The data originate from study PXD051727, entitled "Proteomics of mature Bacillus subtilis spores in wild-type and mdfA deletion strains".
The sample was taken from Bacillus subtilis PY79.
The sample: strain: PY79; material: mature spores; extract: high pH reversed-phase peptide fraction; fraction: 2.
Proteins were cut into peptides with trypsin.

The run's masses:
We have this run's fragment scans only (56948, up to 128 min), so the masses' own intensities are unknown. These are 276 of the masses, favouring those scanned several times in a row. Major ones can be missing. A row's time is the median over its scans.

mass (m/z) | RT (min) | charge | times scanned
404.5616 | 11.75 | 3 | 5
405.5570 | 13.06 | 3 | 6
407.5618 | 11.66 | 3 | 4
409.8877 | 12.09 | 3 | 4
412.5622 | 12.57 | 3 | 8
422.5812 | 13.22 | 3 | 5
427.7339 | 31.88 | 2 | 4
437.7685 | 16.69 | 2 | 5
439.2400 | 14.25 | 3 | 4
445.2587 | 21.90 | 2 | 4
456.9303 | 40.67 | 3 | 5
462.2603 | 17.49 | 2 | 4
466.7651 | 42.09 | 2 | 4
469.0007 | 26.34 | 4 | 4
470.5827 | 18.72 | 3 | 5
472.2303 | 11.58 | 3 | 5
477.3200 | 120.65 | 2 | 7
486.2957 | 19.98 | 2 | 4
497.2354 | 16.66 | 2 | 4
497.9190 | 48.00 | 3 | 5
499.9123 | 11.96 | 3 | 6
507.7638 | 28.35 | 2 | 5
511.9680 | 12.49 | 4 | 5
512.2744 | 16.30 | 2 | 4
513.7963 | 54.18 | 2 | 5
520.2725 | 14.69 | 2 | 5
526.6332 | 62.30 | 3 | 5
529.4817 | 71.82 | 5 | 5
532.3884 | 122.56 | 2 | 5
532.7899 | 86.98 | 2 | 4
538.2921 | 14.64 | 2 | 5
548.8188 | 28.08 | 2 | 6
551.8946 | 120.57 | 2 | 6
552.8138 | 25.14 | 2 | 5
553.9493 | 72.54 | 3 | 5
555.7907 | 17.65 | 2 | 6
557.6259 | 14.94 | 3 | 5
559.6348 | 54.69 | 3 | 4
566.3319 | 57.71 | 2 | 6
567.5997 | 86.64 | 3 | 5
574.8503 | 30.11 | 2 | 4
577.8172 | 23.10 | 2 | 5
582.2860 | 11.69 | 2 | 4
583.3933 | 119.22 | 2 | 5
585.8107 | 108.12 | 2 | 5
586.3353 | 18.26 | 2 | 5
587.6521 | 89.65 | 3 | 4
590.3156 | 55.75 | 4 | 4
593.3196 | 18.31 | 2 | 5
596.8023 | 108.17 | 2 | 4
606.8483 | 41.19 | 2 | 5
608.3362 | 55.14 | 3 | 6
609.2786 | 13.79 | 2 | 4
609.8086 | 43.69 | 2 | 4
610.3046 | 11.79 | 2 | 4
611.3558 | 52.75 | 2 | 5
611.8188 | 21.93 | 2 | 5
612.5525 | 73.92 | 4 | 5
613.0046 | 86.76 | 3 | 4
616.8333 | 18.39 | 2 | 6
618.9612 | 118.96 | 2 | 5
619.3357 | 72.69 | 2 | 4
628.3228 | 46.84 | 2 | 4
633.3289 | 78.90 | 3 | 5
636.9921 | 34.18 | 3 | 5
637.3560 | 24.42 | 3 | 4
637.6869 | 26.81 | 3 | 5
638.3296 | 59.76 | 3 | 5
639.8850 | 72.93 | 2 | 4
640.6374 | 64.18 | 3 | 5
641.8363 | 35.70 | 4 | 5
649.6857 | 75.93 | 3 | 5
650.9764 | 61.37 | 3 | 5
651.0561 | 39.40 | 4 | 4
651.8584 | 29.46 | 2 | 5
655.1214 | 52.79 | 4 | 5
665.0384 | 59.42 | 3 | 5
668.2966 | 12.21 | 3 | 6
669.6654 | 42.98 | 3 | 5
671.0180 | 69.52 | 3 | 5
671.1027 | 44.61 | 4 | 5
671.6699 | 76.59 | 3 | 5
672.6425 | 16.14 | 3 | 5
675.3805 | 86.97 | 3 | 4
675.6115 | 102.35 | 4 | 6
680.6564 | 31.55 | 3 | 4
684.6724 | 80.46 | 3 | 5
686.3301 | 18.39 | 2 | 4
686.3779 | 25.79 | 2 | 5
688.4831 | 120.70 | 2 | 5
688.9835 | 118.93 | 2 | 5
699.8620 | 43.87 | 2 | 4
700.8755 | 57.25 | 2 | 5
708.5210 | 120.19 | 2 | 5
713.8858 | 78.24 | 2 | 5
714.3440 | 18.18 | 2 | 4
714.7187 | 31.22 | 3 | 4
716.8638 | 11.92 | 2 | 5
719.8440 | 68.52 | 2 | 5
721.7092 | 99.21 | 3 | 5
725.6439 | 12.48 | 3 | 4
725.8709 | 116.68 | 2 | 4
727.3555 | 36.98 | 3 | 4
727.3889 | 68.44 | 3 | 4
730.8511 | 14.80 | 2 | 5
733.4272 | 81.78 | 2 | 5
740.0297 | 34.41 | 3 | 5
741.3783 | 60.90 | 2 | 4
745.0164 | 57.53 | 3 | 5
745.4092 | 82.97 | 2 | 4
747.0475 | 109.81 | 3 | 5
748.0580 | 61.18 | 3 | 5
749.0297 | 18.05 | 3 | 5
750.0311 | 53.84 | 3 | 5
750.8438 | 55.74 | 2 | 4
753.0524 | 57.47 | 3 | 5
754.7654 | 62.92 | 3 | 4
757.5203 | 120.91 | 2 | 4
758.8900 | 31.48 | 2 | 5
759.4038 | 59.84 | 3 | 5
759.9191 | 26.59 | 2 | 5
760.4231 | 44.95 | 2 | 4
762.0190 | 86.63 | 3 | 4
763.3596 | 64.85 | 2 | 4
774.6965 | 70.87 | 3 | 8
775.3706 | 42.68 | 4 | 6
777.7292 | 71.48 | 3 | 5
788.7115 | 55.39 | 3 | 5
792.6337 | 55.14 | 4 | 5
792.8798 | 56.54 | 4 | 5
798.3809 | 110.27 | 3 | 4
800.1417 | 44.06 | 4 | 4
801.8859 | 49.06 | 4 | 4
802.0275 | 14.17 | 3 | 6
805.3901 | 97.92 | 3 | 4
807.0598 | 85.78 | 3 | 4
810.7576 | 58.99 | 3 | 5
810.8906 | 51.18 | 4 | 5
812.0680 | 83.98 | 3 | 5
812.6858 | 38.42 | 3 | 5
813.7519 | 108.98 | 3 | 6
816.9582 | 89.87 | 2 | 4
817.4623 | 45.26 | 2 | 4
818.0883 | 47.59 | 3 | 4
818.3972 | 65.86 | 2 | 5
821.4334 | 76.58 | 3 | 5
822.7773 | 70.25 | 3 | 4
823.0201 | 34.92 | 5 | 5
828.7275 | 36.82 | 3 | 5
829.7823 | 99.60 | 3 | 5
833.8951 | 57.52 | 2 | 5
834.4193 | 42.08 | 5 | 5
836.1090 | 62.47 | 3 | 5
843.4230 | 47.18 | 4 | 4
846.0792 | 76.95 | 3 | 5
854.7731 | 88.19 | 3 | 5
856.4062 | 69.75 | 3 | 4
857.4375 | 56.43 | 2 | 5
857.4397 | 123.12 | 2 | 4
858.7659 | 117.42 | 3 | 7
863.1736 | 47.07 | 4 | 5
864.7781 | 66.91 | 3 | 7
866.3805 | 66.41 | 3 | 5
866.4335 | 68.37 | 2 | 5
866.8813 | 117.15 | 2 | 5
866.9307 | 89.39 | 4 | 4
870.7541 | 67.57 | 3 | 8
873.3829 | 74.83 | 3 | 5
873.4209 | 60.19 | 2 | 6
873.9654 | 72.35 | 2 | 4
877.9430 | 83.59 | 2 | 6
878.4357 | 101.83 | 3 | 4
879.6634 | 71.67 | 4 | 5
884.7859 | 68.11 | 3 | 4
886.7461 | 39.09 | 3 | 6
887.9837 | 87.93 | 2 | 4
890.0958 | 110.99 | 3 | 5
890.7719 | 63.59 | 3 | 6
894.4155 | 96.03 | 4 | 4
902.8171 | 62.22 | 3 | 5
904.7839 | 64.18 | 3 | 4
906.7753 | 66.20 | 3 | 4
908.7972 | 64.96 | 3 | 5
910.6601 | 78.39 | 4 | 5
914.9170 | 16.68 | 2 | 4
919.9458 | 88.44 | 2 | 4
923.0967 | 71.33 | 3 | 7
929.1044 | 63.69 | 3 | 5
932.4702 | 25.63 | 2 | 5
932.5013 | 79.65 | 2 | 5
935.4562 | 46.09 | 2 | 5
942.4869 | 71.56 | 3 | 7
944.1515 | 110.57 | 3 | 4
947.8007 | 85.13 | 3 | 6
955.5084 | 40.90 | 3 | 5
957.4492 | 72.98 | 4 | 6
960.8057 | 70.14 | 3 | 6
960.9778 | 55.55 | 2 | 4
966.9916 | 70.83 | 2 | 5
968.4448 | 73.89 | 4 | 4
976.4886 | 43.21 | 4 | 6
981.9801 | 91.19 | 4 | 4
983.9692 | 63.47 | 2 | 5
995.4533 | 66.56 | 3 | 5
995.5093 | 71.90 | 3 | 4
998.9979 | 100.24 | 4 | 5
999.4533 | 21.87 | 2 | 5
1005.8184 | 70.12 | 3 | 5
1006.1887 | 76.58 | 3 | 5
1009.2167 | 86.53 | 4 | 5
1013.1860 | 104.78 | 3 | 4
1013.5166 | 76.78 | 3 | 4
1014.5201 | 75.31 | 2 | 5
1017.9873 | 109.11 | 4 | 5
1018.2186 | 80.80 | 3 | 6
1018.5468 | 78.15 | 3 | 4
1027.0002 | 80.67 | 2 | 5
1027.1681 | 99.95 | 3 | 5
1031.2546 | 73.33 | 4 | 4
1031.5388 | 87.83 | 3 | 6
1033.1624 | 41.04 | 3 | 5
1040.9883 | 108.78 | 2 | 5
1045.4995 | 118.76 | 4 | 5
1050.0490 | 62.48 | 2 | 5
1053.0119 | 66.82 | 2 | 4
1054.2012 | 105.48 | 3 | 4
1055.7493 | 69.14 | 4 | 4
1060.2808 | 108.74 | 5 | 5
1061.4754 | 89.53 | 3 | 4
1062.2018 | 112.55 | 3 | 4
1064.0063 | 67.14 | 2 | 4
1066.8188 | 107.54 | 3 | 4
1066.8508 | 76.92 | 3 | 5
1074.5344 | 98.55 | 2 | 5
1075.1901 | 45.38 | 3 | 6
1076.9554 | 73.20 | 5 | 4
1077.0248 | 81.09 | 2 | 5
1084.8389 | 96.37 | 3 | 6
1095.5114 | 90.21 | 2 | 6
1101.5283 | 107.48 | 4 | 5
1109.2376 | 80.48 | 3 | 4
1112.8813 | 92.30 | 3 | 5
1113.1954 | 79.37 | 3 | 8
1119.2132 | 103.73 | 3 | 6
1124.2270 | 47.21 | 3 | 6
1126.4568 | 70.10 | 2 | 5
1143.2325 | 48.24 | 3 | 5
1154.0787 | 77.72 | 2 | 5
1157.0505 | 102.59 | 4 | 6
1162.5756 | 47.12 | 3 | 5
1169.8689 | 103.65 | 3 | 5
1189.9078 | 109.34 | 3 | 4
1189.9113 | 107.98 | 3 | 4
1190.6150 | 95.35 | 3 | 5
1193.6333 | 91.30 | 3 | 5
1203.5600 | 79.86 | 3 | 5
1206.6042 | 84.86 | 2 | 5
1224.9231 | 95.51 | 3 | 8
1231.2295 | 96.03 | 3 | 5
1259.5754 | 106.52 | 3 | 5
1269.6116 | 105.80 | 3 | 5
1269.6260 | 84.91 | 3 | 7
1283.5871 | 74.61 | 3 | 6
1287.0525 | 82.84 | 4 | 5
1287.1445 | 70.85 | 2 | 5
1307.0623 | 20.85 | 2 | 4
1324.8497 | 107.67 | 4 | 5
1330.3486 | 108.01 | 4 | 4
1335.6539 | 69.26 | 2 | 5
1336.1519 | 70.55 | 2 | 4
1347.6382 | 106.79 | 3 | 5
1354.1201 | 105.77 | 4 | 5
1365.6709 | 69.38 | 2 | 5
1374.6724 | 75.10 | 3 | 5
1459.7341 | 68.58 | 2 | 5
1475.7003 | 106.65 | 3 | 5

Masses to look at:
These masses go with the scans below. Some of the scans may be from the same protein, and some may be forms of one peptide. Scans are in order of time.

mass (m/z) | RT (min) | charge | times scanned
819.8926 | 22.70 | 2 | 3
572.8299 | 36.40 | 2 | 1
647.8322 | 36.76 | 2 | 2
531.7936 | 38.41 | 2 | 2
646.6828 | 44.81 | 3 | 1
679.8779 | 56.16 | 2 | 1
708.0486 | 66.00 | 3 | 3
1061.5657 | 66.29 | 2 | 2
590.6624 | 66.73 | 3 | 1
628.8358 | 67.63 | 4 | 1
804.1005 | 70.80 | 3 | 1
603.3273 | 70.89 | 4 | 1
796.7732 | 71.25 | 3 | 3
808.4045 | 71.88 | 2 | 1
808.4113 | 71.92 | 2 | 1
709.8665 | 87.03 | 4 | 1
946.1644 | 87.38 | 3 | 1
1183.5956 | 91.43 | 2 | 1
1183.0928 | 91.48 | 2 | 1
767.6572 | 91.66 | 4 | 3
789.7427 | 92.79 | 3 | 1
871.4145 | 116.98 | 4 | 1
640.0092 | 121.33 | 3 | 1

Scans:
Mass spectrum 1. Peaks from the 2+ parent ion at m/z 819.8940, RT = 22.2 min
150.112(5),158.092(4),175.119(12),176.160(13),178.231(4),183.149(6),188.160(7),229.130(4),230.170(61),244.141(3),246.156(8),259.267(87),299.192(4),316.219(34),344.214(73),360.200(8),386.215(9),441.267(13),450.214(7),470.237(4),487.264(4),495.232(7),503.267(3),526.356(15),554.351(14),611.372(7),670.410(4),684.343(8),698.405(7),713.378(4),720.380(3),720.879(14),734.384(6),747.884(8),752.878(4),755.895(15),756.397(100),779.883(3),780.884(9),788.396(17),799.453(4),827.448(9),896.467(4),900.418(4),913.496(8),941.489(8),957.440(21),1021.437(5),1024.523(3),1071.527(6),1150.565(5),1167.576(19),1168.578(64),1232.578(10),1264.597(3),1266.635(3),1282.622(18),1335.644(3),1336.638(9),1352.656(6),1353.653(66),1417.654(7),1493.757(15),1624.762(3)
Peak annotations: 175.119 (y1 +R); 246.156 (y2 +A); 450.214 (y4 +GM(+15.99)); 344.214 (b1 +(+229.16)-N); 441.267 (b2 +P); 554.351 (b3 +I); 611.372 (b4 +G); 698.405 (b5 +S); 827.448 (b6 +E); 941.489 (b7 +N); 158.092 (y1-NH3); 229.130 (y2-NH3); 386.215 (y4-CH4SO); 487.264 (y5-CH4SO); 1021.437 (y10-CH4SO); 1024.523 (b8-CH4SO); 316.219 (a1); 526.356 (a3); 670.410 (a5); 799.453 (a6); 913.496 (a7); 230.170 (whole tag)
Best hit: (+229.16)-NPIGSENM(+15.99)TGM(+15.99)AR
ID confidence: 0.99
Other candidates: none
Source protein: Adenylosuccinate lyase (purB, P12047)

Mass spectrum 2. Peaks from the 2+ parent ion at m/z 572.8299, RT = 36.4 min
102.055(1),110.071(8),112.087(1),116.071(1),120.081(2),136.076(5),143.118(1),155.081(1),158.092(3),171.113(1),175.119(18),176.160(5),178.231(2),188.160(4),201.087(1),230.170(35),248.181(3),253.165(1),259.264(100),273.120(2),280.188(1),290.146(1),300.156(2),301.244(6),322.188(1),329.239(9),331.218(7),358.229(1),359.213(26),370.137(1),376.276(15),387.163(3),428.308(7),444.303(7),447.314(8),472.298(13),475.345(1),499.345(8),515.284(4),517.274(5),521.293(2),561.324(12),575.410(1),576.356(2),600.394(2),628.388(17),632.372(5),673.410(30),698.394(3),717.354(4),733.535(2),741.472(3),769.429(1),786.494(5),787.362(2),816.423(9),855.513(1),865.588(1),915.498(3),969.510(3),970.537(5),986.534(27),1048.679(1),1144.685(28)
Peak annotations: 175.119 (y1 +R); 290.146 (y2 +D); 517.274 (y4 +IN); 717.354 (y6 +AE); 816.423 (y7 +V); 329.239 (b1 +(+229.16)-V); 428.308 (b2 +V); 499.345 (b3 +A); 628.388 (b4 +E); 741.472 (b5 +I); 855.513 (b6 +N); 970.537 (b7 +D); 158.092 (y1-NH3); 273.120 (y2-NH3); 387.163 (y3-NH3); 301.244 (a1); 600.394 (a4); 300.156 (VAE internal); 102.055 (E immonium); 112.087 (R-NH3 immonium); 230.170 (whole tag)
Best hit: (+229.16)-VVAEINDR
ID confidence: 0.99
Other candidates: none
Source protein: Pyruvate dehydrogenase E1 component subunit beta (pdhB, P21882)

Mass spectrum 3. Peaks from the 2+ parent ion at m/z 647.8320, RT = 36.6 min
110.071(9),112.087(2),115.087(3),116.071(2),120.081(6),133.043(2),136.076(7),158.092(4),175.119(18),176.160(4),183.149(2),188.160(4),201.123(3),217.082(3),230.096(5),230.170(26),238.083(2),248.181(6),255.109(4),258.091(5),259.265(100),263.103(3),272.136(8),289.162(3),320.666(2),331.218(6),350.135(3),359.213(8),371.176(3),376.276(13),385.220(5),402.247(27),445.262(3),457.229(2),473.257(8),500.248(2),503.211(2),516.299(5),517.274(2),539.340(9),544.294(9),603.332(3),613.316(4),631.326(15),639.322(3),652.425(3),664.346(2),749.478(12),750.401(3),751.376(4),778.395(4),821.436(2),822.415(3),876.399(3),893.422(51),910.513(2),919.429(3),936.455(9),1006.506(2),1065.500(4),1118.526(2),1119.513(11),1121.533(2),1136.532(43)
Peak annotations: 175.119 (y1 +R); 289.162 (y2 +N); 402.247 (y3 +I); 517.274 (y4 +D); 664.346 (y5 +F); 751.376 (y6 +S); 822.415 (y7 +A); 936.455 (y8 +N); 359.213 (b1 +(+229.16)-E); 473.257 (b2 +N); 544.294 (b3 +A); 631.326 (b4 +S); 778.395 (b5 +F); 893.422 (b6 +D); 1006.506 (b7 +I); 158.092 (y1-NH3); 272.136 (y2-NH3); 385.220 (y3-NH3); 500.248 (y4-NH3); 919.429 (y8-NH3); 613.316 (b4-H2O); 876.399 (b6-NH3); 331.218 (a1); 445.262 (a2); 516.299 (a3); 603.332 (a4); 750.401 (a5); 639.322 (precursor-NH3²⁺); 263.103 (FD internal); 350.135 (SFD internal); 112.087 (R-NH3 immonium); 120.081 (F immonium); 230.170 (whole tag)
Best hit: (+229.16)-ENASFDINR
ID confidence: 0.99
Other candidates: none
Source protein: Adenylosuccinate lyase (purB, P12047)

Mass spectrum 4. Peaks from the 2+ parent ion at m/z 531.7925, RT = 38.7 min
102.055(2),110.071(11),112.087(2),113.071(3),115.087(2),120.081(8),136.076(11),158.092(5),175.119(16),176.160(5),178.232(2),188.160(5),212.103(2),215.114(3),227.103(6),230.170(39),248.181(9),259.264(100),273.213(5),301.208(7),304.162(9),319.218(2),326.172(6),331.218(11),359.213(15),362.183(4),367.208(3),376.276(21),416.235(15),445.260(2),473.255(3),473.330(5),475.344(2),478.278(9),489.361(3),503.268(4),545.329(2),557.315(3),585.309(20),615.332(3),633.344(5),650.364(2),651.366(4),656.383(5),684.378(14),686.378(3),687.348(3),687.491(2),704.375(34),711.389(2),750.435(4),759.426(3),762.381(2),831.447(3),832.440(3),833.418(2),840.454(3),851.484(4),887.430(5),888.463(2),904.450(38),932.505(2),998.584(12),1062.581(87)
Peak annotations: 175.119 (y1 +R); 478.278 (y4 +VFG); 304.162 (y5²⁺ +E); 704.375 (y6 +P); 359.213 (b1 +(+229.16)-E); 585.309 (b3 +PE); 684.378 (b4 +V); 831.447 (b5 +F); 888.463 (b6 +G); 158.092 (y1-NH3); 215.114 (y2-NH3); 362.183 (y3-NH3); 687.348 (y6-NH3); 331.218 (a1); 557.315 (a3); 656.383 (a4); 1062.581 (precursor); 326.172 (PEV internal); 102.055 (E immonium); 112.087 (R-NH3 immonium); 120.081 (F immonium); 230.170 (whole tag)
Best hit: (+229.16)-EPEVFGR
ID confidence: 0.99
Other candidates: none
Source protein: 3-dehydroquinate dehydratase (yqhS, P54517)

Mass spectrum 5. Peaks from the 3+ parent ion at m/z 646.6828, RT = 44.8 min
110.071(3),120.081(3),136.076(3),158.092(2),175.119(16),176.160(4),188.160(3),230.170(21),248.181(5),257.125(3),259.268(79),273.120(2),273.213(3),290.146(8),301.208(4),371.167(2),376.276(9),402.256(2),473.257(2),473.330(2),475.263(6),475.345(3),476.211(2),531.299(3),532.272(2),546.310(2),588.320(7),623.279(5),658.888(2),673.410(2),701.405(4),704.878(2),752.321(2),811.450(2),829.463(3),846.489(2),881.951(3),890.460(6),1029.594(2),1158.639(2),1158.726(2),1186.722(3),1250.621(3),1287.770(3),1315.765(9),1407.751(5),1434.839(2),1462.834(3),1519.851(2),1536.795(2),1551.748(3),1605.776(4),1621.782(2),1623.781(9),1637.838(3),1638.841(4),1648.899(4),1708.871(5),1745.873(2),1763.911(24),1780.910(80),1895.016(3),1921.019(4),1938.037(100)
Peak annotations: 175.119 (y1 +R); 290.146 (y2 +D); 476.211 (y4 +GE); 623.279 (y5 +F); 752.321 (y6 +E); 1407.751 (y10); 1536.795 (y11 +E); 1637.838 (y12 +T); 301.208 (b1 +(+229.16)-A); 402.256 (b2 +T); 531.299 (b3 +E); 588.320 (b4 +G); 701.405 (b5 +L); 829.463 (b6 +Q); 1186.722 (b7 +K(+229.16)); 1315.765 (b8 +E); 1462.834 (b9 +F); 1519.851 (b10 +G); 1648.899 (b11 +E); 1763.911 (b12 +D); 158.092 (y1-NH3); 273.120 (y2-NH3); 811.450 (b6-H2O); 273.213 (a1); 673.410 (a5); 1158.726 (a7); 1287.770 (a8); 1434.839 (a9); 1938.037 (precursor); 120.081 (F immonium); 230.170 (whole tag); 1638.841 (y12 iso1)
Best hit: (+229.16)-ATEGLQK(+229.16)EFGEDR
ID confidence: 0.99
Other candidates: none
Source protein: Pyruvate dehydrogenase E1 component subunit beta (pdhB, P21882)

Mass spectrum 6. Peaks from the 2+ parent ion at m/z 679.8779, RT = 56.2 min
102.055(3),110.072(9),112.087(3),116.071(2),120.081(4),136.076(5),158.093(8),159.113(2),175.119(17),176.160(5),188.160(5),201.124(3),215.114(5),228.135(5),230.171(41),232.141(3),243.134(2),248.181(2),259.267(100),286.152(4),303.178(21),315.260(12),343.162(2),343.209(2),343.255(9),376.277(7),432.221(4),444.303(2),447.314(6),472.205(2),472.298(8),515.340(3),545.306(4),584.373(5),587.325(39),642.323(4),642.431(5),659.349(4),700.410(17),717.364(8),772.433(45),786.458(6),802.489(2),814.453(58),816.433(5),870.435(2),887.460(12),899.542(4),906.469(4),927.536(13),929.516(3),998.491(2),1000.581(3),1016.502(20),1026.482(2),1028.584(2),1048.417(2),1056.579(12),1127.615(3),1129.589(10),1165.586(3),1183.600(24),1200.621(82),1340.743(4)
Peak annotations: 175.119 (y1 +R); 232.141 (y2 +G); 303.178 (y3 +A); 432.221 (y4 +E); 545.306 (y5 +I); 659.349 (y6 +N); 772.433 (y7 +L); 887.460 (y8 +D); 1016.502 (y9 +E); 343.255 (b1 +(+229.16)-I); 472.298 (b2 +E); 587.325 (b3 +D); 700.410 (b4 +L); 814.453 (b5 +N); 927.536 (b6 +I); 1056.579 (b7 +E); 1127.615 (b8 +A); 158.093 (y1-NH3); 215.114 (y2-NH3); 286.152 (y3-NH3); 642.323 (y6-NH3); 870.435 (y8-NH3); 998.491 (y9-H2O); 315.260 (a1); 444.303 (a2); 786.458 (a5); 899.542 (a6); 1028.584 (a7); 228.135 (LN internal); 243.134 (IE internal); 343.162 (DLN internal); 472.205 (EDLN internal); 102.055 (E immonium); 112.087 (R-NH3 immonium); 230.171 (whole tag)
Best hit: (+229.16)-IEDLNIEAGR
ID confidence: 0.99
Other candidates: none
Source protein: Probable endonuclease 4 (nfo, P54476)

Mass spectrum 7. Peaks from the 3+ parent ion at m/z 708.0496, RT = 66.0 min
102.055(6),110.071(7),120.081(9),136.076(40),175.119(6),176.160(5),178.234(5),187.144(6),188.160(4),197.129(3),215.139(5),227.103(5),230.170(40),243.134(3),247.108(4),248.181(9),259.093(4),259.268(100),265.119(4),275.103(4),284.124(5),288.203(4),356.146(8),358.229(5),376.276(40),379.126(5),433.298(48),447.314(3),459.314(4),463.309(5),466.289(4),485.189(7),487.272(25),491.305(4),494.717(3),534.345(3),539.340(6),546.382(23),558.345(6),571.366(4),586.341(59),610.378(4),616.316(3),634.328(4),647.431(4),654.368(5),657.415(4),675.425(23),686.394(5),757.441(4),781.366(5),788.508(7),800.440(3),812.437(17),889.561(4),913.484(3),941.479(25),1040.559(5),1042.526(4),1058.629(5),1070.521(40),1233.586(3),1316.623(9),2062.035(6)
Peak annotations: 376.276 (y1 +K(+229.16)); 433.298 (y2 +G); 546.382 (y3 +L); 675.425 (y4 +E); 788.508 (y5 +I); 889.561 (y6 +T); 358.229 (b1 +(+229.16)-Q); 487.272 (b2 +E); 586.341 (b3 +V); 812.437 (b5 +PE); 941.479 (b6 +E); 1070.521 (b7 +E); 1233.586 (b8 +Y); 657.415 (y4-H2O); 1316.623 (b9-H2O); 558.345 (a3); 913.484 (a6); 1042.526 (a7); 187.144 (TI-CO internal); 197.129 (VP internal); 215.139 (TI internal); 227.103 (PE internal); 243.134 (IE internal); 247.108 (YT-H2O internal); 259.093 (EE internal); 265.119 (YT internal); 356.146 (PEE internal); 485.189 (PEEE internal); 102.055 (E immonium); 136.076 (Y immonium); 230.170 (whole tag)
Best hit: (+229.16)-QEVPEEEYTIELGK(+229.16)
ID confidence: 0.99
Other candidates: none
Source protein: Pyruvate dehydrogenase E1 component subunit beta (pdhB, P21882)

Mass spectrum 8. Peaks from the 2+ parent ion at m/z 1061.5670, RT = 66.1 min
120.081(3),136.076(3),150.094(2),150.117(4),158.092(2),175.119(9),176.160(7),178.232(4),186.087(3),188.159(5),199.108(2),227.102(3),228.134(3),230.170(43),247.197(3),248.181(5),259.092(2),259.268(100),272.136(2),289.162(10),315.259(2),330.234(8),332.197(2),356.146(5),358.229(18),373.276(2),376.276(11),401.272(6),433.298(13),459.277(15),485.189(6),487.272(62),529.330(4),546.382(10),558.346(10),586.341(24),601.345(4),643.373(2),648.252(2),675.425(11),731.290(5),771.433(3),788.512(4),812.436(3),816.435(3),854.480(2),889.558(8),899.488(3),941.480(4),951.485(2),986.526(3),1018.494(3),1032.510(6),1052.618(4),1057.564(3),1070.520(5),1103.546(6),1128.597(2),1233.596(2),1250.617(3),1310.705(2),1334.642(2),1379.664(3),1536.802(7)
The same neutral mass as scan 7, in a different charge state and at about the same time. Recurring here: scan 7's b7, b8, y1, y2, y3, y4, y5 and y6.
Peak annotations: 376.276 (y1 +K(+229.16)); 433.298 (y2 +G); 546.382 (y3 +L); 675.425 (y4 +E); 788.512 (y5 +I); 889.558 (y6 +T); 1052.618 (y7 +Y); 1310.705 (y9 +EE); 1536.802 (y11 +PE); 358.229 (b1 +(+229.16)-Q); 487.272 (b2 +E); 586.341 (b3 +V); 812.436 (b5 +PE); 941.480 (b6 +E); 1070.520 (b7 +E); 1233.596 (b8 +Y); 1334.642 (b9 +T); 330.234 (a1); 459.277 (a2); 558.346 (a3); 199.108 (PE-CO internal); 227.102 (PE internal); 259.092 (EE internal); 356.146 (PEE internal); 485.189 (PEEE internal); 648.252 (PEEEY internal); 136.076 (Y immonium); 230.170 (whole tag)
Best hit: (+229.16)-QEVPEEEYTIELGK(+229.16)
ID confidence: 0.99
Other candidates: none
Source protein: Pyruvate dehydrogenase E1 component subunit beta (pdhB, P21882)

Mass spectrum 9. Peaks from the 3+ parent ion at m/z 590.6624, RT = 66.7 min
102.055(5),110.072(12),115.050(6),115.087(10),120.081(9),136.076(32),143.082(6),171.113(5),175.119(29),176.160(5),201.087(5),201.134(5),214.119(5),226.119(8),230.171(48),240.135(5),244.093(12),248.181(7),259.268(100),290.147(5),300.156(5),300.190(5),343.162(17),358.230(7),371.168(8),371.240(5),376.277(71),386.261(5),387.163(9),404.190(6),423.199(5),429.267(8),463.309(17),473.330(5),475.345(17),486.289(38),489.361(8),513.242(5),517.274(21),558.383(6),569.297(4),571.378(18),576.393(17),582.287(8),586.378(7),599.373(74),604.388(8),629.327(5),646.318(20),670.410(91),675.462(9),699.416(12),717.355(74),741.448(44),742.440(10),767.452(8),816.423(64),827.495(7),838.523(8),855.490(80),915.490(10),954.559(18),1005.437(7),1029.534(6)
Against scan 2, the neutral mass is about 625.32 Da heavier. The peaks in common include that scan's y1, y2, y4, y6 and y7. Moved by the same mass: that scan's b1 to 954.559 (b8 here).
Peak annotations: 175.119 (y1 +R); 290.147 (y2 +D); 404.190 (y3 +N); 517.274 (y4 +I); 646.318 (y5 +E); 717.355 (y6 +A); 816.423 (y7 +V); 915.490 (y8 +V); 1029.534 (y9 +N); 358.230 (b1 +(+229.16)-Q); 429.267 (b2 +A); 486.289 (b3 +G); 599.373 (b4 +I); 670.410 (b5 +A); 741.448 (b6 +A); 855.490 (b7 +N); 954.559 (b8 +V); 387.163 (y3-NH3); 571.378 (a4); 827.495 (a7); 115.087 (AA-CO internal); 143.082 (AA internal); 171.113 (GI internal); 201.087 (AE internal); 214.119 (NV internal); 300.156 (VAE internal); 343.162 (IND internal); 102.055 (E immonium); 230.171 (whole tag)
Best hit: (+229.16)-QAGIAANVVAEINDR
ID confidence: 0.99
Other candidates: none
Source protein: Pyruvate dehydrogenase E1 component subunit beta (pdhB, P21882)

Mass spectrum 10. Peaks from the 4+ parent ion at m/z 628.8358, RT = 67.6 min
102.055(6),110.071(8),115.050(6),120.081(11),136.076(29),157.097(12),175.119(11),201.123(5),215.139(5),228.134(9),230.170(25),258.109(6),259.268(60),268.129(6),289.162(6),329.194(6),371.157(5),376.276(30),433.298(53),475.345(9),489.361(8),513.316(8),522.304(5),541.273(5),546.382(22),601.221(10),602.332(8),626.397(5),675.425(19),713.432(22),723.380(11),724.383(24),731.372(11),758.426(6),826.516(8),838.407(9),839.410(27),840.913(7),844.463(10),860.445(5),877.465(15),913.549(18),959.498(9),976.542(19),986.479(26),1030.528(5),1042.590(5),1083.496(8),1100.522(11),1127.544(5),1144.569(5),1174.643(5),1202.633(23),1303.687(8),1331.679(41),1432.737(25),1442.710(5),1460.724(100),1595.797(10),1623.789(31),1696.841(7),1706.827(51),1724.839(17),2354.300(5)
Compared with scan 7, this peptide measures about 390.19 Da heavier. Shared peaks include that scan's y1, y2, y3 and y4. Shifted by that mass: scan 7's b3 to 976.542 (b6 here), b5 to 1202.633 (b8 here), b6 to 1331.679 (b9 here), b7 to 1460.724 (b10 here), b8 to 1623.789 (b11 here).
Peak annotations: 376.276 (y1 +K(+229.16)); 433.298 (y2 +G); 546.382 (y3 +L); 675.425 (y4 +E); 976.542 (b6); 1202.633 (b8 +PE); 1331.679 (b9 +E); 1460.724 (b10 +E); 1623.789 (b11 +Y); 1724.839 (b12 +T); 860.445 (b5-NH3); 1442.710 (b10-H2O); 1706.827 (b12-H2O); 1174.643 (a8); 1303.687 (a9); 1432.737 (a10); 1595.797 (a11); 1696.841 (a12); 215.139 (TI internal); 258.109 (QE internal); 102.055 (E immonium); 120.081 (F immonium); 136.076 (Y immonium); 230.170 (whole tag)
Best hit: (+229.16)-SFRQEVPEEEYTIELGK(+229.16)
ID confidence: 0.90
Other candidates: none
Source protein: Pyruvate dehydrogenase E1 component subunit beta (pdhB, P21882)

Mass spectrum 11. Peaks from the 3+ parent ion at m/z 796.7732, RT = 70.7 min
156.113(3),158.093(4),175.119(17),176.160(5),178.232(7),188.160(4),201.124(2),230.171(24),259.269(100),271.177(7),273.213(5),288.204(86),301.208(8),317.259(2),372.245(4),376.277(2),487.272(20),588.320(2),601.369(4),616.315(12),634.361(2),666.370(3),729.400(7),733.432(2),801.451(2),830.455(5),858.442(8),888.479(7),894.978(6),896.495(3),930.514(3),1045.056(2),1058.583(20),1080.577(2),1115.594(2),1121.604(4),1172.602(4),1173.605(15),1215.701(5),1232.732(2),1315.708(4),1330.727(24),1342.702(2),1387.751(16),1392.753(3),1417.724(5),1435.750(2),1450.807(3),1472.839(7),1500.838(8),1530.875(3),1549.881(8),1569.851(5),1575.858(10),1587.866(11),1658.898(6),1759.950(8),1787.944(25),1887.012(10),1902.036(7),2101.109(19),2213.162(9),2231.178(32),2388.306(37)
Peak annotations: 175.119 (y1 +R); 288.204 (y2 +L); 601.369 (y5 +VVD); 801.451 (y7 +AE); 888.479 (y8 +S); 1058.583 (y10 +GI); 1173.605 (y11 +D); 1530.875 (y12 +K(+229.16)); 830.455 (y13²⁺ +E); 1902.036 (y15 +EL); 301.208 (b1 +(+229.16)-A); 372.245 (b2 +A); 487.272 (b3 +D); 616.315 (b4 +E); 729.400 (b5 +L); 858.442 (b6 +E); 1215.701 (b7 +K(+229.16)); 1330.727 (b8 +D); 1387.751 (b9 +G); 1500.838 (b10 +I); 1587.866 (b11 +S); 1658.898 (b12 +A); 1787.944 (b13 +E); 1887.012 (b14 +V); 2101.109 (b16 +VD); 158.093 (y1-NH3); 271.177 (y2-NH3); 1569.851 (b11-H2O); 273.213 (a1); 588.320 (a4); 1472.839 (a10); 1759.950 (a13); 2388.306 (precursor); 201.124 (IS internal); 230.171 (whole tag)
Best hit: (+229.16)-AADELEK(+229.16)DGISAEVVDLR
ID confidence: 0.99
Other candidates: none
Source protein: Pyruvate dehydrogenase E1 component subunit beta (pdhB, P21882)

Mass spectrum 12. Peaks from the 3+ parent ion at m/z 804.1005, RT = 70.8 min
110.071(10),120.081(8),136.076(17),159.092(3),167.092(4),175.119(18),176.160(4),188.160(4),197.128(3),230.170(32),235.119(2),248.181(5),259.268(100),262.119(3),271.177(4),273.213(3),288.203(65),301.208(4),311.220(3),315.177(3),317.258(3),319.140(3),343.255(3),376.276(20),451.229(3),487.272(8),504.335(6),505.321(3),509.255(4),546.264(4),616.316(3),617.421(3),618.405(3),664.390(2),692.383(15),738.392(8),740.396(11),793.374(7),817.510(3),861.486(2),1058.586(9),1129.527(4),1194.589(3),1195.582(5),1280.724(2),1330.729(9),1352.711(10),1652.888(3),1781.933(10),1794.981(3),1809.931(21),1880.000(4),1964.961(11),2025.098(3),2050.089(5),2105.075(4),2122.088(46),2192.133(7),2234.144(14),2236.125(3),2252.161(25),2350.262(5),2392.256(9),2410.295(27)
Peak annotations: 175.119 (y1 +R); 288.203 (y2 +L); 1058.586 (y10); 1794.981 (y14); 301.208 (b1 +(+229.16)-A); 487.272 (b3 +AD); 616.316 (b4 +E); 1352.711 (b8); 1809.931 (b13); 271.177 (y2-NH3); 2105.075 (b16-H2O); 273.213 (a1); 1781.933 (a13); 2410.295 (precursor); 230.170 (whole tag)
Best hit: (+229.16)-AADELEK(+229.16)DGISAEVVDLR plus a sodium ion in place of a proton (+21.982 Da), site not determined
ID confidence: 0.40
Other candidates: none
Source protein: Pyruvate dehydrogenase E1 component subunit beta (pdhB, P21882), if the peptide is right

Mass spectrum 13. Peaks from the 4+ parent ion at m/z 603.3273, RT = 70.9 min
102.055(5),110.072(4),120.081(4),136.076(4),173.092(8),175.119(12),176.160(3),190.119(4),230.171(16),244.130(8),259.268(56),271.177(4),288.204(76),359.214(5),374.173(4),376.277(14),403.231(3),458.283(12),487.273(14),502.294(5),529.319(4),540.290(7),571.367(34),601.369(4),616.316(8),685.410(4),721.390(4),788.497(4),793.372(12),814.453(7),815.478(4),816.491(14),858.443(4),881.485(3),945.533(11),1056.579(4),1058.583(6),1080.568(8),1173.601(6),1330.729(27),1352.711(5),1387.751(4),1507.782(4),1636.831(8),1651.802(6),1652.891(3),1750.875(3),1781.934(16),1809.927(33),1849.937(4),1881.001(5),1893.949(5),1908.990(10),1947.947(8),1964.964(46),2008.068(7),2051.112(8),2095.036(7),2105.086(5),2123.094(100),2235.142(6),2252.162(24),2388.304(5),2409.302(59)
Compared with scan 11, this peptide measures about 21.98 Da heavier. Shared peaks include scan 11's b3, b4, b6, y1, y2, y5 and y10. Shifted by that mass: scan 11's b8 to 1352.711, b13 to 1809.927, b14 to 1908.990, b16 to 2123.094.
Peak annotations: 175.119 (y1 +R); 288.204 (y2 +L); 403.231 (y3 +D); 502.294 (y4 +V); 601.369 (y5 +V); 1058.583 (y10); 487.273 (b3 +(+229.16)-AAD); 616.316 (b4 +E); 858.443 (b6 +LE); 1352.711 (b8 +K(+229.16)D(+21.98)); 1809.927 (b13); 1908.990 (b14 +V); 2008.068 (b15 +V); 2123.094 (b16 +D); 271.177 (y2-NH3); 2105.086 (b16-H2O); 1781.934 (a13); 1881.001 (a14); 102.055 (E immonium); 230.171 (whole tag)
Best hit: (+229.16)-AADELEK(+229.16)DGISAEVVDLR with a sodium ion in place of a proton (+21.982 Da) (unlocalised)
ID confidence: 0.90
Other candidates: none
Source protein: Pyruvate dehydrogenase E1 component subunit beta (pdhB, P21882)

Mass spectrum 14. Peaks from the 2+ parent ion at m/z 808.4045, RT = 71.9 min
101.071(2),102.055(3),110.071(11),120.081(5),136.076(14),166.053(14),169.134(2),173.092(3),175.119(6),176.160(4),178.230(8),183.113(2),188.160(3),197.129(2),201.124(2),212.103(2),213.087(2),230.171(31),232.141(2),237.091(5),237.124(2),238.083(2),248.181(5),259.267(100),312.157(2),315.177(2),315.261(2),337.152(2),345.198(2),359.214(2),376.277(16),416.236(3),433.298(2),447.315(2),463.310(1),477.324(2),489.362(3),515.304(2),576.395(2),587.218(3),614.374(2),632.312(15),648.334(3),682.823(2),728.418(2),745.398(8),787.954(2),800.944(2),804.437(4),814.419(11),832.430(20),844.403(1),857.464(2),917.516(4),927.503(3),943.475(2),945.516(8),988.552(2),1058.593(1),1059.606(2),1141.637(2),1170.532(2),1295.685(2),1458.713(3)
Peak annotations: 166.053 (y1 +M(+15.99)); 237.091 (y2 +A); 359.214 (b1 +(+229.16)-E); 416.236 (b2 +G); 632.312 (b4 +TD); 745.398 (b5 +L); 832.430 (b6 +S); 945.516 (b7 +I); 1058.593 (b8 +I); 173.092 (y2-CH4SO); 814.419 (b6-H2O); 927.503 (b7-H2O); 1141.637 (b9-H2O); 804.437 (a6); 917.516 (a7); 102.055 (E immonium); 136.076 (Y immonium); 230.171 (whole tag)
Best hit: (+229.16)-EGTDLSIITYGAM(+15.99)
ID confidence: 0.99
Other candidates: none
Source protein: Pyruvate dehydrogenase E1 component subunit beta (pdhB, P21882)

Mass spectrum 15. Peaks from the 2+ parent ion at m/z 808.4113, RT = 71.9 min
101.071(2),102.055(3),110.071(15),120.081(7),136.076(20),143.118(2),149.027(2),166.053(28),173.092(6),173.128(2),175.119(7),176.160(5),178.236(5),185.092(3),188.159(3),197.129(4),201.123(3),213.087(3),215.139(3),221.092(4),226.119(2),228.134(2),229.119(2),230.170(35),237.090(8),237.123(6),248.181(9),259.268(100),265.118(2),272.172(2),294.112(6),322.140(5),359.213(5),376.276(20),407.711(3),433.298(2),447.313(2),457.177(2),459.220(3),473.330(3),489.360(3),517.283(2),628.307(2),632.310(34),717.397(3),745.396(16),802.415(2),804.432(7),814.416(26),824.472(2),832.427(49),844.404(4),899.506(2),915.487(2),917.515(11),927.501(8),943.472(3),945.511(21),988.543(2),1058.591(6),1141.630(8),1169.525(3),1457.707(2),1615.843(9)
The same precursor as scan 14 and at about the same time. The peaks in common include that scan's b1, b4, b5, b6, b7, b8, y1 and y2.
Peak annotations: 166.053 (y1 +M(+15.99)); 237.090 (y2 +A); 294.112 (y3 +G); 457.177 (y4 +Y); 359.213 (b1 +(+229.16)-E); 517.283 (b3 +GT); 632.310 (b4 +D); 745.396 (b5 +L); 832.427 (b6 +S); 945.511 (b7 +I); 1058.591 (b8 +I); 173.092 (y2-CH4SO); 814.416 (b6-H2O); 927.501 (b7-H2O); 1141.630 (b9-H2O); 717.397 (a5); 804.432 (a6); 917.515 (a7); 173.128 (LS-CO internal); 197.129 (IT-H2O internal); 201.123 (LS internal); 215.139 (IT internal); 221.092 (YG internal); 229.119 (DL internal); 237.123 (TY-CO internal); 265.118 (TY internal); 322.140 (TYG internal); 102.055 (E immonium); 136.076 (Y immonium); 230.170 (whole tag)
Best hit: (+229.16)-EGTDLSIITYGAM(+15.99)
ID confidence: 0.99
Other candidates: none
Source protein: Pyruvate dehydrogenase E1 component subunit beta (pdhB, P21882)

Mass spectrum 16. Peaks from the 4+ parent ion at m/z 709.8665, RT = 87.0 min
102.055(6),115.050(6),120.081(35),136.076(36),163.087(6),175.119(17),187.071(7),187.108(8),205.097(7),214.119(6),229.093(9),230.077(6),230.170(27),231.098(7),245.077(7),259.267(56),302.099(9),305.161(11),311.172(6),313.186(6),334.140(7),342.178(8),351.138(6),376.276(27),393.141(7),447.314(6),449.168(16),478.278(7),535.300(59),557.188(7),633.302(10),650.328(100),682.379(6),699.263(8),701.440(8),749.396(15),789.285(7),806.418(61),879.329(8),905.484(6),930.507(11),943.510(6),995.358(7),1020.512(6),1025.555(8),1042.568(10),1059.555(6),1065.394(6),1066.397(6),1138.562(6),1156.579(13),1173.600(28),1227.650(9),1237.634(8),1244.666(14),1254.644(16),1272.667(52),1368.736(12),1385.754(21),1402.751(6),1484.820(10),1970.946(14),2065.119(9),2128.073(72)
Peak annotations: 175.119 (y1 +R); 478.278 (y4 +GVF); 535.300 (y5 +G); 231.098 (b2 +TE); 701.440 (b4 +LK(+229.16)); 930.507 (b6 +ND); 1059.555 (b7 +E); 1173.600 (b8 +N); 1272.667 (b9 +V); 1385.754 (b10 +L); 1484.820 (b11 +V); 305.161 (y2-NH3); 1156.579 (b8-NH3); 1368.736 (b10-NH3); 1244.666 (a9); 214.119 (GGV internal); 229.093 (NGG internal); 302.099 (GED internal); 334.140 (FGE internal); 449.168 (FGED internal); 102.055 (E immonium); 120.081 (F immonium); 230.170 (whole tag)
Best hit: TELK(+229.16)NDENVLVFGEDVGVNGGVFR
ID confidence: 0.90
Other candidates: none
Source protein: Pyruvate dehydrogenase E1 component subunit beta (pdhB, P21882)

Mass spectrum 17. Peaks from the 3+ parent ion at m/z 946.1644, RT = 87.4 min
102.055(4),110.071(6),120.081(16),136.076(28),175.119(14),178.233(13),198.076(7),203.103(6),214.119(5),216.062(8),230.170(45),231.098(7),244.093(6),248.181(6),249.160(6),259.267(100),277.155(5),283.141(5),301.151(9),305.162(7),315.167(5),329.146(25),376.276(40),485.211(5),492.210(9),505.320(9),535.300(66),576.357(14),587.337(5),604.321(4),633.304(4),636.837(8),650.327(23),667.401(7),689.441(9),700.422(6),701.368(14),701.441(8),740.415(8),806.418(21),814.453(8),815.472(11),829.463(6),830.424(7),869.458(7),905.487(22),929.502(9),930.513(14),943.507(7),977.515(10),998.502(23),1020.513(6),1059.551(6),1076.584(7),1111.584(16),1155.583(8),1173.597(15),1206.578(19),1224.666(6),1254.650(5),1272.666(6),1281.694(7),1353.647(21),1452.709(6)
The same neutral mass as scan 16, in a different charge state and at about the same time. Shared peaks include that scan's b2, b4, b6, b7, b8, b9, y1 and y5.
Peak annotations: 175.119 (y1 +R); 535.300 (y5); 231.098 (b2 +TE); 701.441 (b4 +LK(+229.16)); 930.513 (b6 +ND); 1059.551 (b7 +E); 1173.597 (b8 +N); 1272.666 (b9 +V); 636.837 (b9²⁺); 305.162 (y2-NH3); 1155.583 (b8-H2O); 1254.650 (b9-H2O); 203.103 (a2); 214.119 (GGV internal); 587.337 (K(+229.16)ND internal); 700.422 (LK(+229.16)ND internal); 102.055 (E immonium); 120.081 (F immonium); 230.170 (whole tag)
Best hit: TELK(+229.16)NDENVLVFGEDVGVNGGVFR
ID confidence: 0.90
Other candidates: none
Source protein: Pyruvate dehydrogenase E1 component subunit beta (pdhB, P21882)

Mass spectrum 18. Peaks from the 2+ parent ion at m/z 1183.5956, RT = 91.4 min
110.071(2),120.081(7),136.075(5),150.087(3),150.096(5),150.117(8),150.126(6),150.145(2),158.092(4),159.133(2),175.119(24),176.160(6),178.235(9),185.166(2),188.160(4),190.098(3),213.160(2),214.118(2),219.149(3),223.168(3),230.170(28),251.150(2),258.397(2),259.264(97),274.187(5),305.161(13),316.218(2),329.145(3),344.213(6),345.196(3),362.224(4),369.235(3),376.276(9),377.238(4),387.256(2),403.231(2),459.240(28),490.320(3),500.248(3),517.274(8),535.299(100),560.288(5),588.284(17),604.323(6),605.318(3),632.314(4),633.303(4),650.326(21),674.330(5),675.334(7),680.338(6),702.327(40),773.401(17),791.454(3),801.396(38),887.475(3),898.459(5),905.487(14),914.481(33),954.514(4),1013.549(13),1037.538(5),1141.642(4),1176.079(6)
Peak annotations: 175.119 (y1 +R); 535.299 (y5); 650.326 (y6 +N(+0.98)); 905.487 (y9 +VGV); 344.213 (b1 +(+229.16)-N); 459.240 (b2 +D); 588.284 (b3 +E); 702.327 (b4 +N); 801.396 (b5 +V); 914.481 (b6 +L); 1013.549 (b7 +V); 158.092 (y1-NH3); 305.161 (y2-NH3); 633.303 (y6-NH3); 316.218 (a1); 560.288 (a3); 674.330 (a4); 773.401 (a5); 185.166 (VL-CO internal); 213.160 (VL internal); 214.118 (NV internal); 329.145 (GVN(+0.98)G internal); 120.081 (F immonium); 230.170 (whole tag)
Best hit: (+229.16)-NDENVLVFGEDVGVN(+0.98)GGVFR
ID confidence: 0.85
Other candidates: none
Source protein: Pyruvate dehydrogenase E1 component subunit beta (pdhB, P21882)

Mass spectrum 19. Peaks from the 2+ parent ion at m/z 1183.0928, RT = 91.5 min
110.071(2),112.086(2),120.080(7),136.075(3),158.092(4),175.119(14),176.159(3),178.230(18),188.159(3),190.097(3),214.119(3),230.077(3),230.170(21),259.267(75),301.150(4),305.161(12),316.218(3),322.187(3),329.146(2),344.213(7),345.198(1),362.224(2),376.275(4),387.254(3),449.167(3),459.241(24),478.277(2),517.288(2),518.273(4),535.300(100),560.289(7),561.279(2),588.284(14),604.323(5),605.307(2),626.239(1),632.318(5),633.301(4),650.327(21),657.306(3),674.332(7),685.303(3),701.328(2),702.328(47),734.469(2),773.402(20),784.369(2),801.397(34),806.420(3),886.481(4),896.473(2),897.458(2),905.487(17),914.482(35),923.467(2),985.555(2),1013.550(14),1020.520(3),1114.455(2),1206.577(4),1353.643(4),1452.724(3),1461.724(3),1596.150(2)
Against scan 18, the neutral mass is about 1.01 Da lighter. Shared peaks include scan 18's b2, b3, b4, b5, b6, b7, y1 and y5.
Peak annotations: 175.119 (y1 +R); 322.187 (y2 +F); 478.277 (y4 +GV); 535.300 (y5 +G); 344.213 (b1 +(+229.16)-N); 459.241 (b2 +D); 588.284 (b3 +E); 702.328 (b4 +N); 801.397 (b5 +V); 914.482 (b6 +L); 1013.550 (b7 +V); 1461.724 (b11); 158.092 (y1-NH3); 305.161 (y2-NH3); 518.273 (y5-NH3); 632.318 (y6-NH3); 685.303 (b4-NH3); 784.369 (b5-NH3); 896.473 (b6-H2O); 897.458 (b6-NH3); 316.218 (a1); 560.289 (a3); 674.332 (a4); 773.402 (a5); 886.481 (a6); 985.555 (a7); 214.119 (NV internal); 449.167 (FGED internal); 112.086 (R-NH3 immonium); 120.080 (F immonium); 230.170 (whole tag)
Best hit: (+229.16)-NDENVLVFGEDVGVNGGVFR
ID confidence: 0.90
Other candidates: none
Source protein: Pyruvate dehydrogenase E1 component subunit beta (pdhB, P21882)

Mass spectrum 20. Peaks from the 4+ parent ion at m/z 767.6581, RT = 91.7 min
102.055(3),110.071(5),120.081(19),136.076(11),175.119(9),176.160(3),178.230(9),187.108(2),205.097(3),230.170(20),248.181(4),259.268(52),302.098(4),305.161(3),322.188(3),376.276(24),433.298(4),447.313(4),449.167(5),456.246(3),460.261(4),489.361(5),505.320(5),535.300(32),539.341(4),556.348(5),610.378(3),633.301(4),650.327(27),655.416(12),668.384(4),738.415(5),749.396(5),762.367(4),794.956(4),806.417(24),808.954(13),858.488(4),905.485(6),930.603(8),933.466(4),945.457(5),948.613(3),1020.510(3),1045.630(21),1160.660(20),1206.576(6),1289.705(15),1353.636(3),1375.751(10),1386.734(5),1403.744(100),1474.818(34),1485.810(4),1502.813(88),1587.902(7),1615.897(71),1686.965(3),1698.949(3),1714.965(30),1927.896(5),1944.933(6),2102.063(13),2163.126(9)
Relative to scan 18, the neutral mass is about 701.43 Da heavier. Recurring here: that scan's y1, y5, y6 and y9. Shifted by that mass: that scan's b1 to 1045.630 (b5 here), b2 to 1160.660 (b6 here), b3 to 1289.705 (b7 here), b4 to 1403.744 (b8 here), b5 to 1502.813 (b9 here).
Peak annotations: 175.119 (y1 +R); 322.188 (y2 +F); 535.300 (y5 +GGV); 650.327 (y6 +N(+0.98)); 749.396 (y7 +V); 806.417 (y8 +G); 905.485 (y9 +V); 1020.510 (y10 +D); 1206.576 (y12 +GE); 1353.636 (y13 +F); 460.261 (b2 +(+229.16)-TE); 930.603 (b4 +LK(+229.16)); 1045.630 (b5 +N(+0.98)); 1160.660 (b6 +D); 1289.705 (b7 +E); 1403.744 (b8 +N); 1502.813 (b9 +V); 1615.897 (b10 +L); 1714.965 (b11 +V); 2163.126 (b15); 305.161 (y2-NH3); 633.301 (y6-NH3); 1375.751 (a8); 1474.818 (a9); 1587.902 (a10); 1686.965 (a11); 205.097 (FG internal); 302.098 (GED internal); 449.167 (FGED internal); 456.246 (ENVL internal); 102.055 (E immonium); 120.081 (F immonium); 230.170 (whole tag)
Best hit: (+229.16)-TELK(+229.16)N(+0.98)DENVLVFGEDVGVN(+0.98)GGVFR
ID confidence: 0.99
Other candidates: none
Source protein: Pyruvate dehydrogenase E1 component subunit beta (pdhB, P21882)

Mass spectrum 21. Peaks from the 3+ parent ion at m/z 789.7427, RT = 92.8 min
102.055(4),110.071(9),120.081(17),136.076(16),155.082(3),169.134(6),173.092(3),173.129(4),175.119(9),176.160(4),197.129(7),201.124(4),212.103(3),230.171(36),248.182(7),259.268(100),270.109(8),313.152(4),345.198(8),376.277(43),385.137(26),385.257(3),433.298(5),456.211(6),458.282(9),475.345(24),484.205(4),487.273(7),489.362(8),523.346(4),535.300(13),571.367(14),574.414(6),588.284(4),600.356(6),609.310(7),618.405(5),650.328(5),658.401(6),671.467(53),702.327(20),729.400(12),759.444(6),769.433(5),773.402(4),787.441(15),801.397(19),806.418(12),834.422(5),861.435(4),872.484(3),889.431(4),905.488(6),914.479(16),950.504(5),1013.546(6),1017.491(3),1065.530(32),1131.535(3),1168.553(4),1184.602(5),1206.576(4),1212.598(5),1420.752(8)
Peak annotations: 175.119 (y1 +R); 535.300 (y5); 650.328 (y6 +N(+0.98)); 806.418 (y8 +GV); 905.488 (y9 +V); 1206.576 (y12 +GED); 588.284 (b3 +(+229.16)-NDE); 702.327 (b4 +N); 801.397 (b5 +V); 914.479 (b6 +L); 1013.546 (b7 +V); 1131.535 (y11-H2O); 773.402 (a5); 102.055 (E immonium); 120.081 (F immonium); 230.171 (whole tag)
Best hit: (+229.16)-NDENVLVFGEDVGVN(+0.98)GGVFR as its M+1 isotope
ID confidence: 0.65
Other candidates: none
Source protein: Pyruvate dehydrogenase E1 component subunit beta (pdhB, P21882), if the peptide is right

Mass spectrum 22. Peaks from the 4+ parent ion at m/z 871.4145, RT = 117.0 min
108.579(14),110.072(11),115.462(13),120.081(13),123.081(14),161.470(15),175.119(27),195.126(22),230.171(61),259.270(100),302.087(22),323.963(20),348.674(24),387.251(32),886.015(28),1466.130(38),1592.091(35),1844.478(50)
Peak annotations: none
Best hit: unidentified

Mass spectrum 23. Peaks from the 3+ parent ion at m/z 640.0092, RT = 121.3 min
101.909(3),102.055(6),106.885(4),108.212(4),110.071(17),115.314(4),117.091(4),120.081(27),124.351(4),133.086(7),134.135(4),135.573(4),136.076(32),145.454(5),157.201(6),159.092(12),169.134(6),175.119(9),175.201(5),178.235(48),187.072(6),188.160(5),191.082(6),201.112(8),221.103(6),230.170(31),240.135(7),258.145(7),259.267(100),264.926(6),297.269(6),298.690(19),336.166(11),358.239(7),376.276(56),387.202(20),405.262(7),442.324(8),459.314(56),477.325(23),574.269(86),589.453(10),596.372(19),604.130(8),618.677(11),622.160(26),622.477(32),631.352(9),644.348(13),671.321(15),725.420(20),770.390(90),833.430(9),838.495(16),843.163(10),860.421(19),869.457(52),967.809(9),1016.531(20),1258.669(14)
Peak annotations: 376.276 (y1 +K(+229.16)); 574.269 (b3 +(+229.16)-DND); 671.321 (b4 +P); 770.390 (b5 +V); 869.457 (b6 +V); 1016.531 (b7 +F); 459.314 (y2-CH4SO); 596.372 (y3-CH4SO); 725.420 (y4-CH4SO); 838.495 (y5-CH4SO); 618.677 (precursor-CH4SO³⁺); 102.055 (E immonium); 110.071 (H immonium); 120.081 (F immonium); 230.170 (whole tag)
Best hit: (+229.16)-DNDPVVFLEHM(+15.99)K(+229.16)
ID confidence: 0.99
Other candidates: none
Source protein: Pyruvate dehydrogenase E1 component subunit beta (pdhB, P21882)

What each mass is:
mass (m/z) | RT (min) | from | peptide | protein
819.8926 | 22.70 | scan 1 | (+229.16)-NPIGSENM(+15.99)TGM(+15.99)AR | purB
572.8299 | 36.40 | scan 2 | (+229.16)-VVAEINDR | pdhB
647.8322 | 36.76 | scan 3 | (+229.16)-ENASFDINR | purB
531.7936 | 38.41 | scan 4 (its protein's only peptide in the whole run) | (+229.16)-EPEVFGR | yqhS (rests on one peptide)
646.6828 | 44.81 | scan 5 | (+229.16)-ATEGLQK(+229.16)EFGEDR | pdhB
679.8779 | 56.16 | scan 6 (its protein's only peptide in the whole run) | (+229.16)-IEDLNIEAGR | nfo (rests on one peptide)
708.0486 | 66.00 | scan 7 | (+229.16)-QEVPEEEYTIELGK(+229.16) | pdhB
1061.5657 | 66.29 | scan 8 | (+229.16)-QEVPEEEYTIELGK(+229.16) | pdhB
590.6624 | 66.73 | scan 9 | (+229.16)-QAGIAANVVAEINDR | pdhB
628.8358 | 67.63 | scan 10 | (+229.16)-SFRQEVPEEEYTIELGK(+229.16) | pdhB
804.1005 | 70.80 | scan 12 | (+229.16)-AADELEK(+229.16)DGISAEVVDLR plus a sodium ion in place of a proton (+21.982 Da), site not determined (only a guess) | pdhB, if the peptide is right
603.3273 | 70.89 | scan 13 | (+229.16)-AADELEK(+229.16)DGISAEVVDLR with a sodium ion in place of a proton (+21.982 Da); the site is not settled | pdhB
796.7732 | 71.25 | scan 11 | (+229.16)-AADELEK(+229.16)DGISAEVVDLR | pdhB
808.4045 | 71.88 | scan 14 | (+229.16)-EGTDLSIITYGAM(+15.99) | pdhB
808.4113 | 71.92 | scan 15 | (+229.16)-EGTDLSIITYGAM(+15.99) | pdhB
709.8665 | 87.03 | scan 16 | TELK(+229.16)NDENVLVFGEDVGVNGGVFR | pdhB
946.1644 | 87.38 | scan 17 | TELK(+229.16)NDENVLVFGEDVGVNGGVFR | pdhB
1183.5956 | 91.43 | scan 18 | (+229.16)-NDENVLVFGEDVGVN(+0.98)GGVFR | pdhB
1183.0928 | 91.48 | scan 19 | (+229.16)-NDENVLVFGEDVGVNGGVFR | pdhB
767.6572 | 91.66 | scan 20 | (+229.16)-TELK(+229.16)N(+0.98)DENVLVFGEDVGVN(+0.98)GGVFR | pdhB
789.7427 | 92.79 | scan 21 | (+229.16)-NDENVLVFGEDVGVN(+0.98)GGVFR as its M+1 isotope (uncertain) | pdhB, if the peptide is right
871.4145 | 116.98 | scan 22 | unknown | -
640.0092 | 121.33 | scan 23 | (+229.16)-DNDPVVFLEHM(+15.99)K(+229.16) | pdhB

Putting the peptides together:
- Scans 1 and 3: 2 peptides of Adenylosuccinate lyase (purB, P12047). These scans cover residues 50-58 and 270-282 of its 431 residues.
- Scans 2, 5, 7, 8, 9, 10, 11, 13, 14, 15, 16, 17, 18, 19, 20 and 23: 10 peptides of Pyruvate dehydrogenase E1 component subunit beta (pdhB, P21882). These scans cover residues 16-52, 164-175, 179-195, 201-213, 220-237 and 266-280 of its 325 residues. Scans 12 and 21 may belong here too.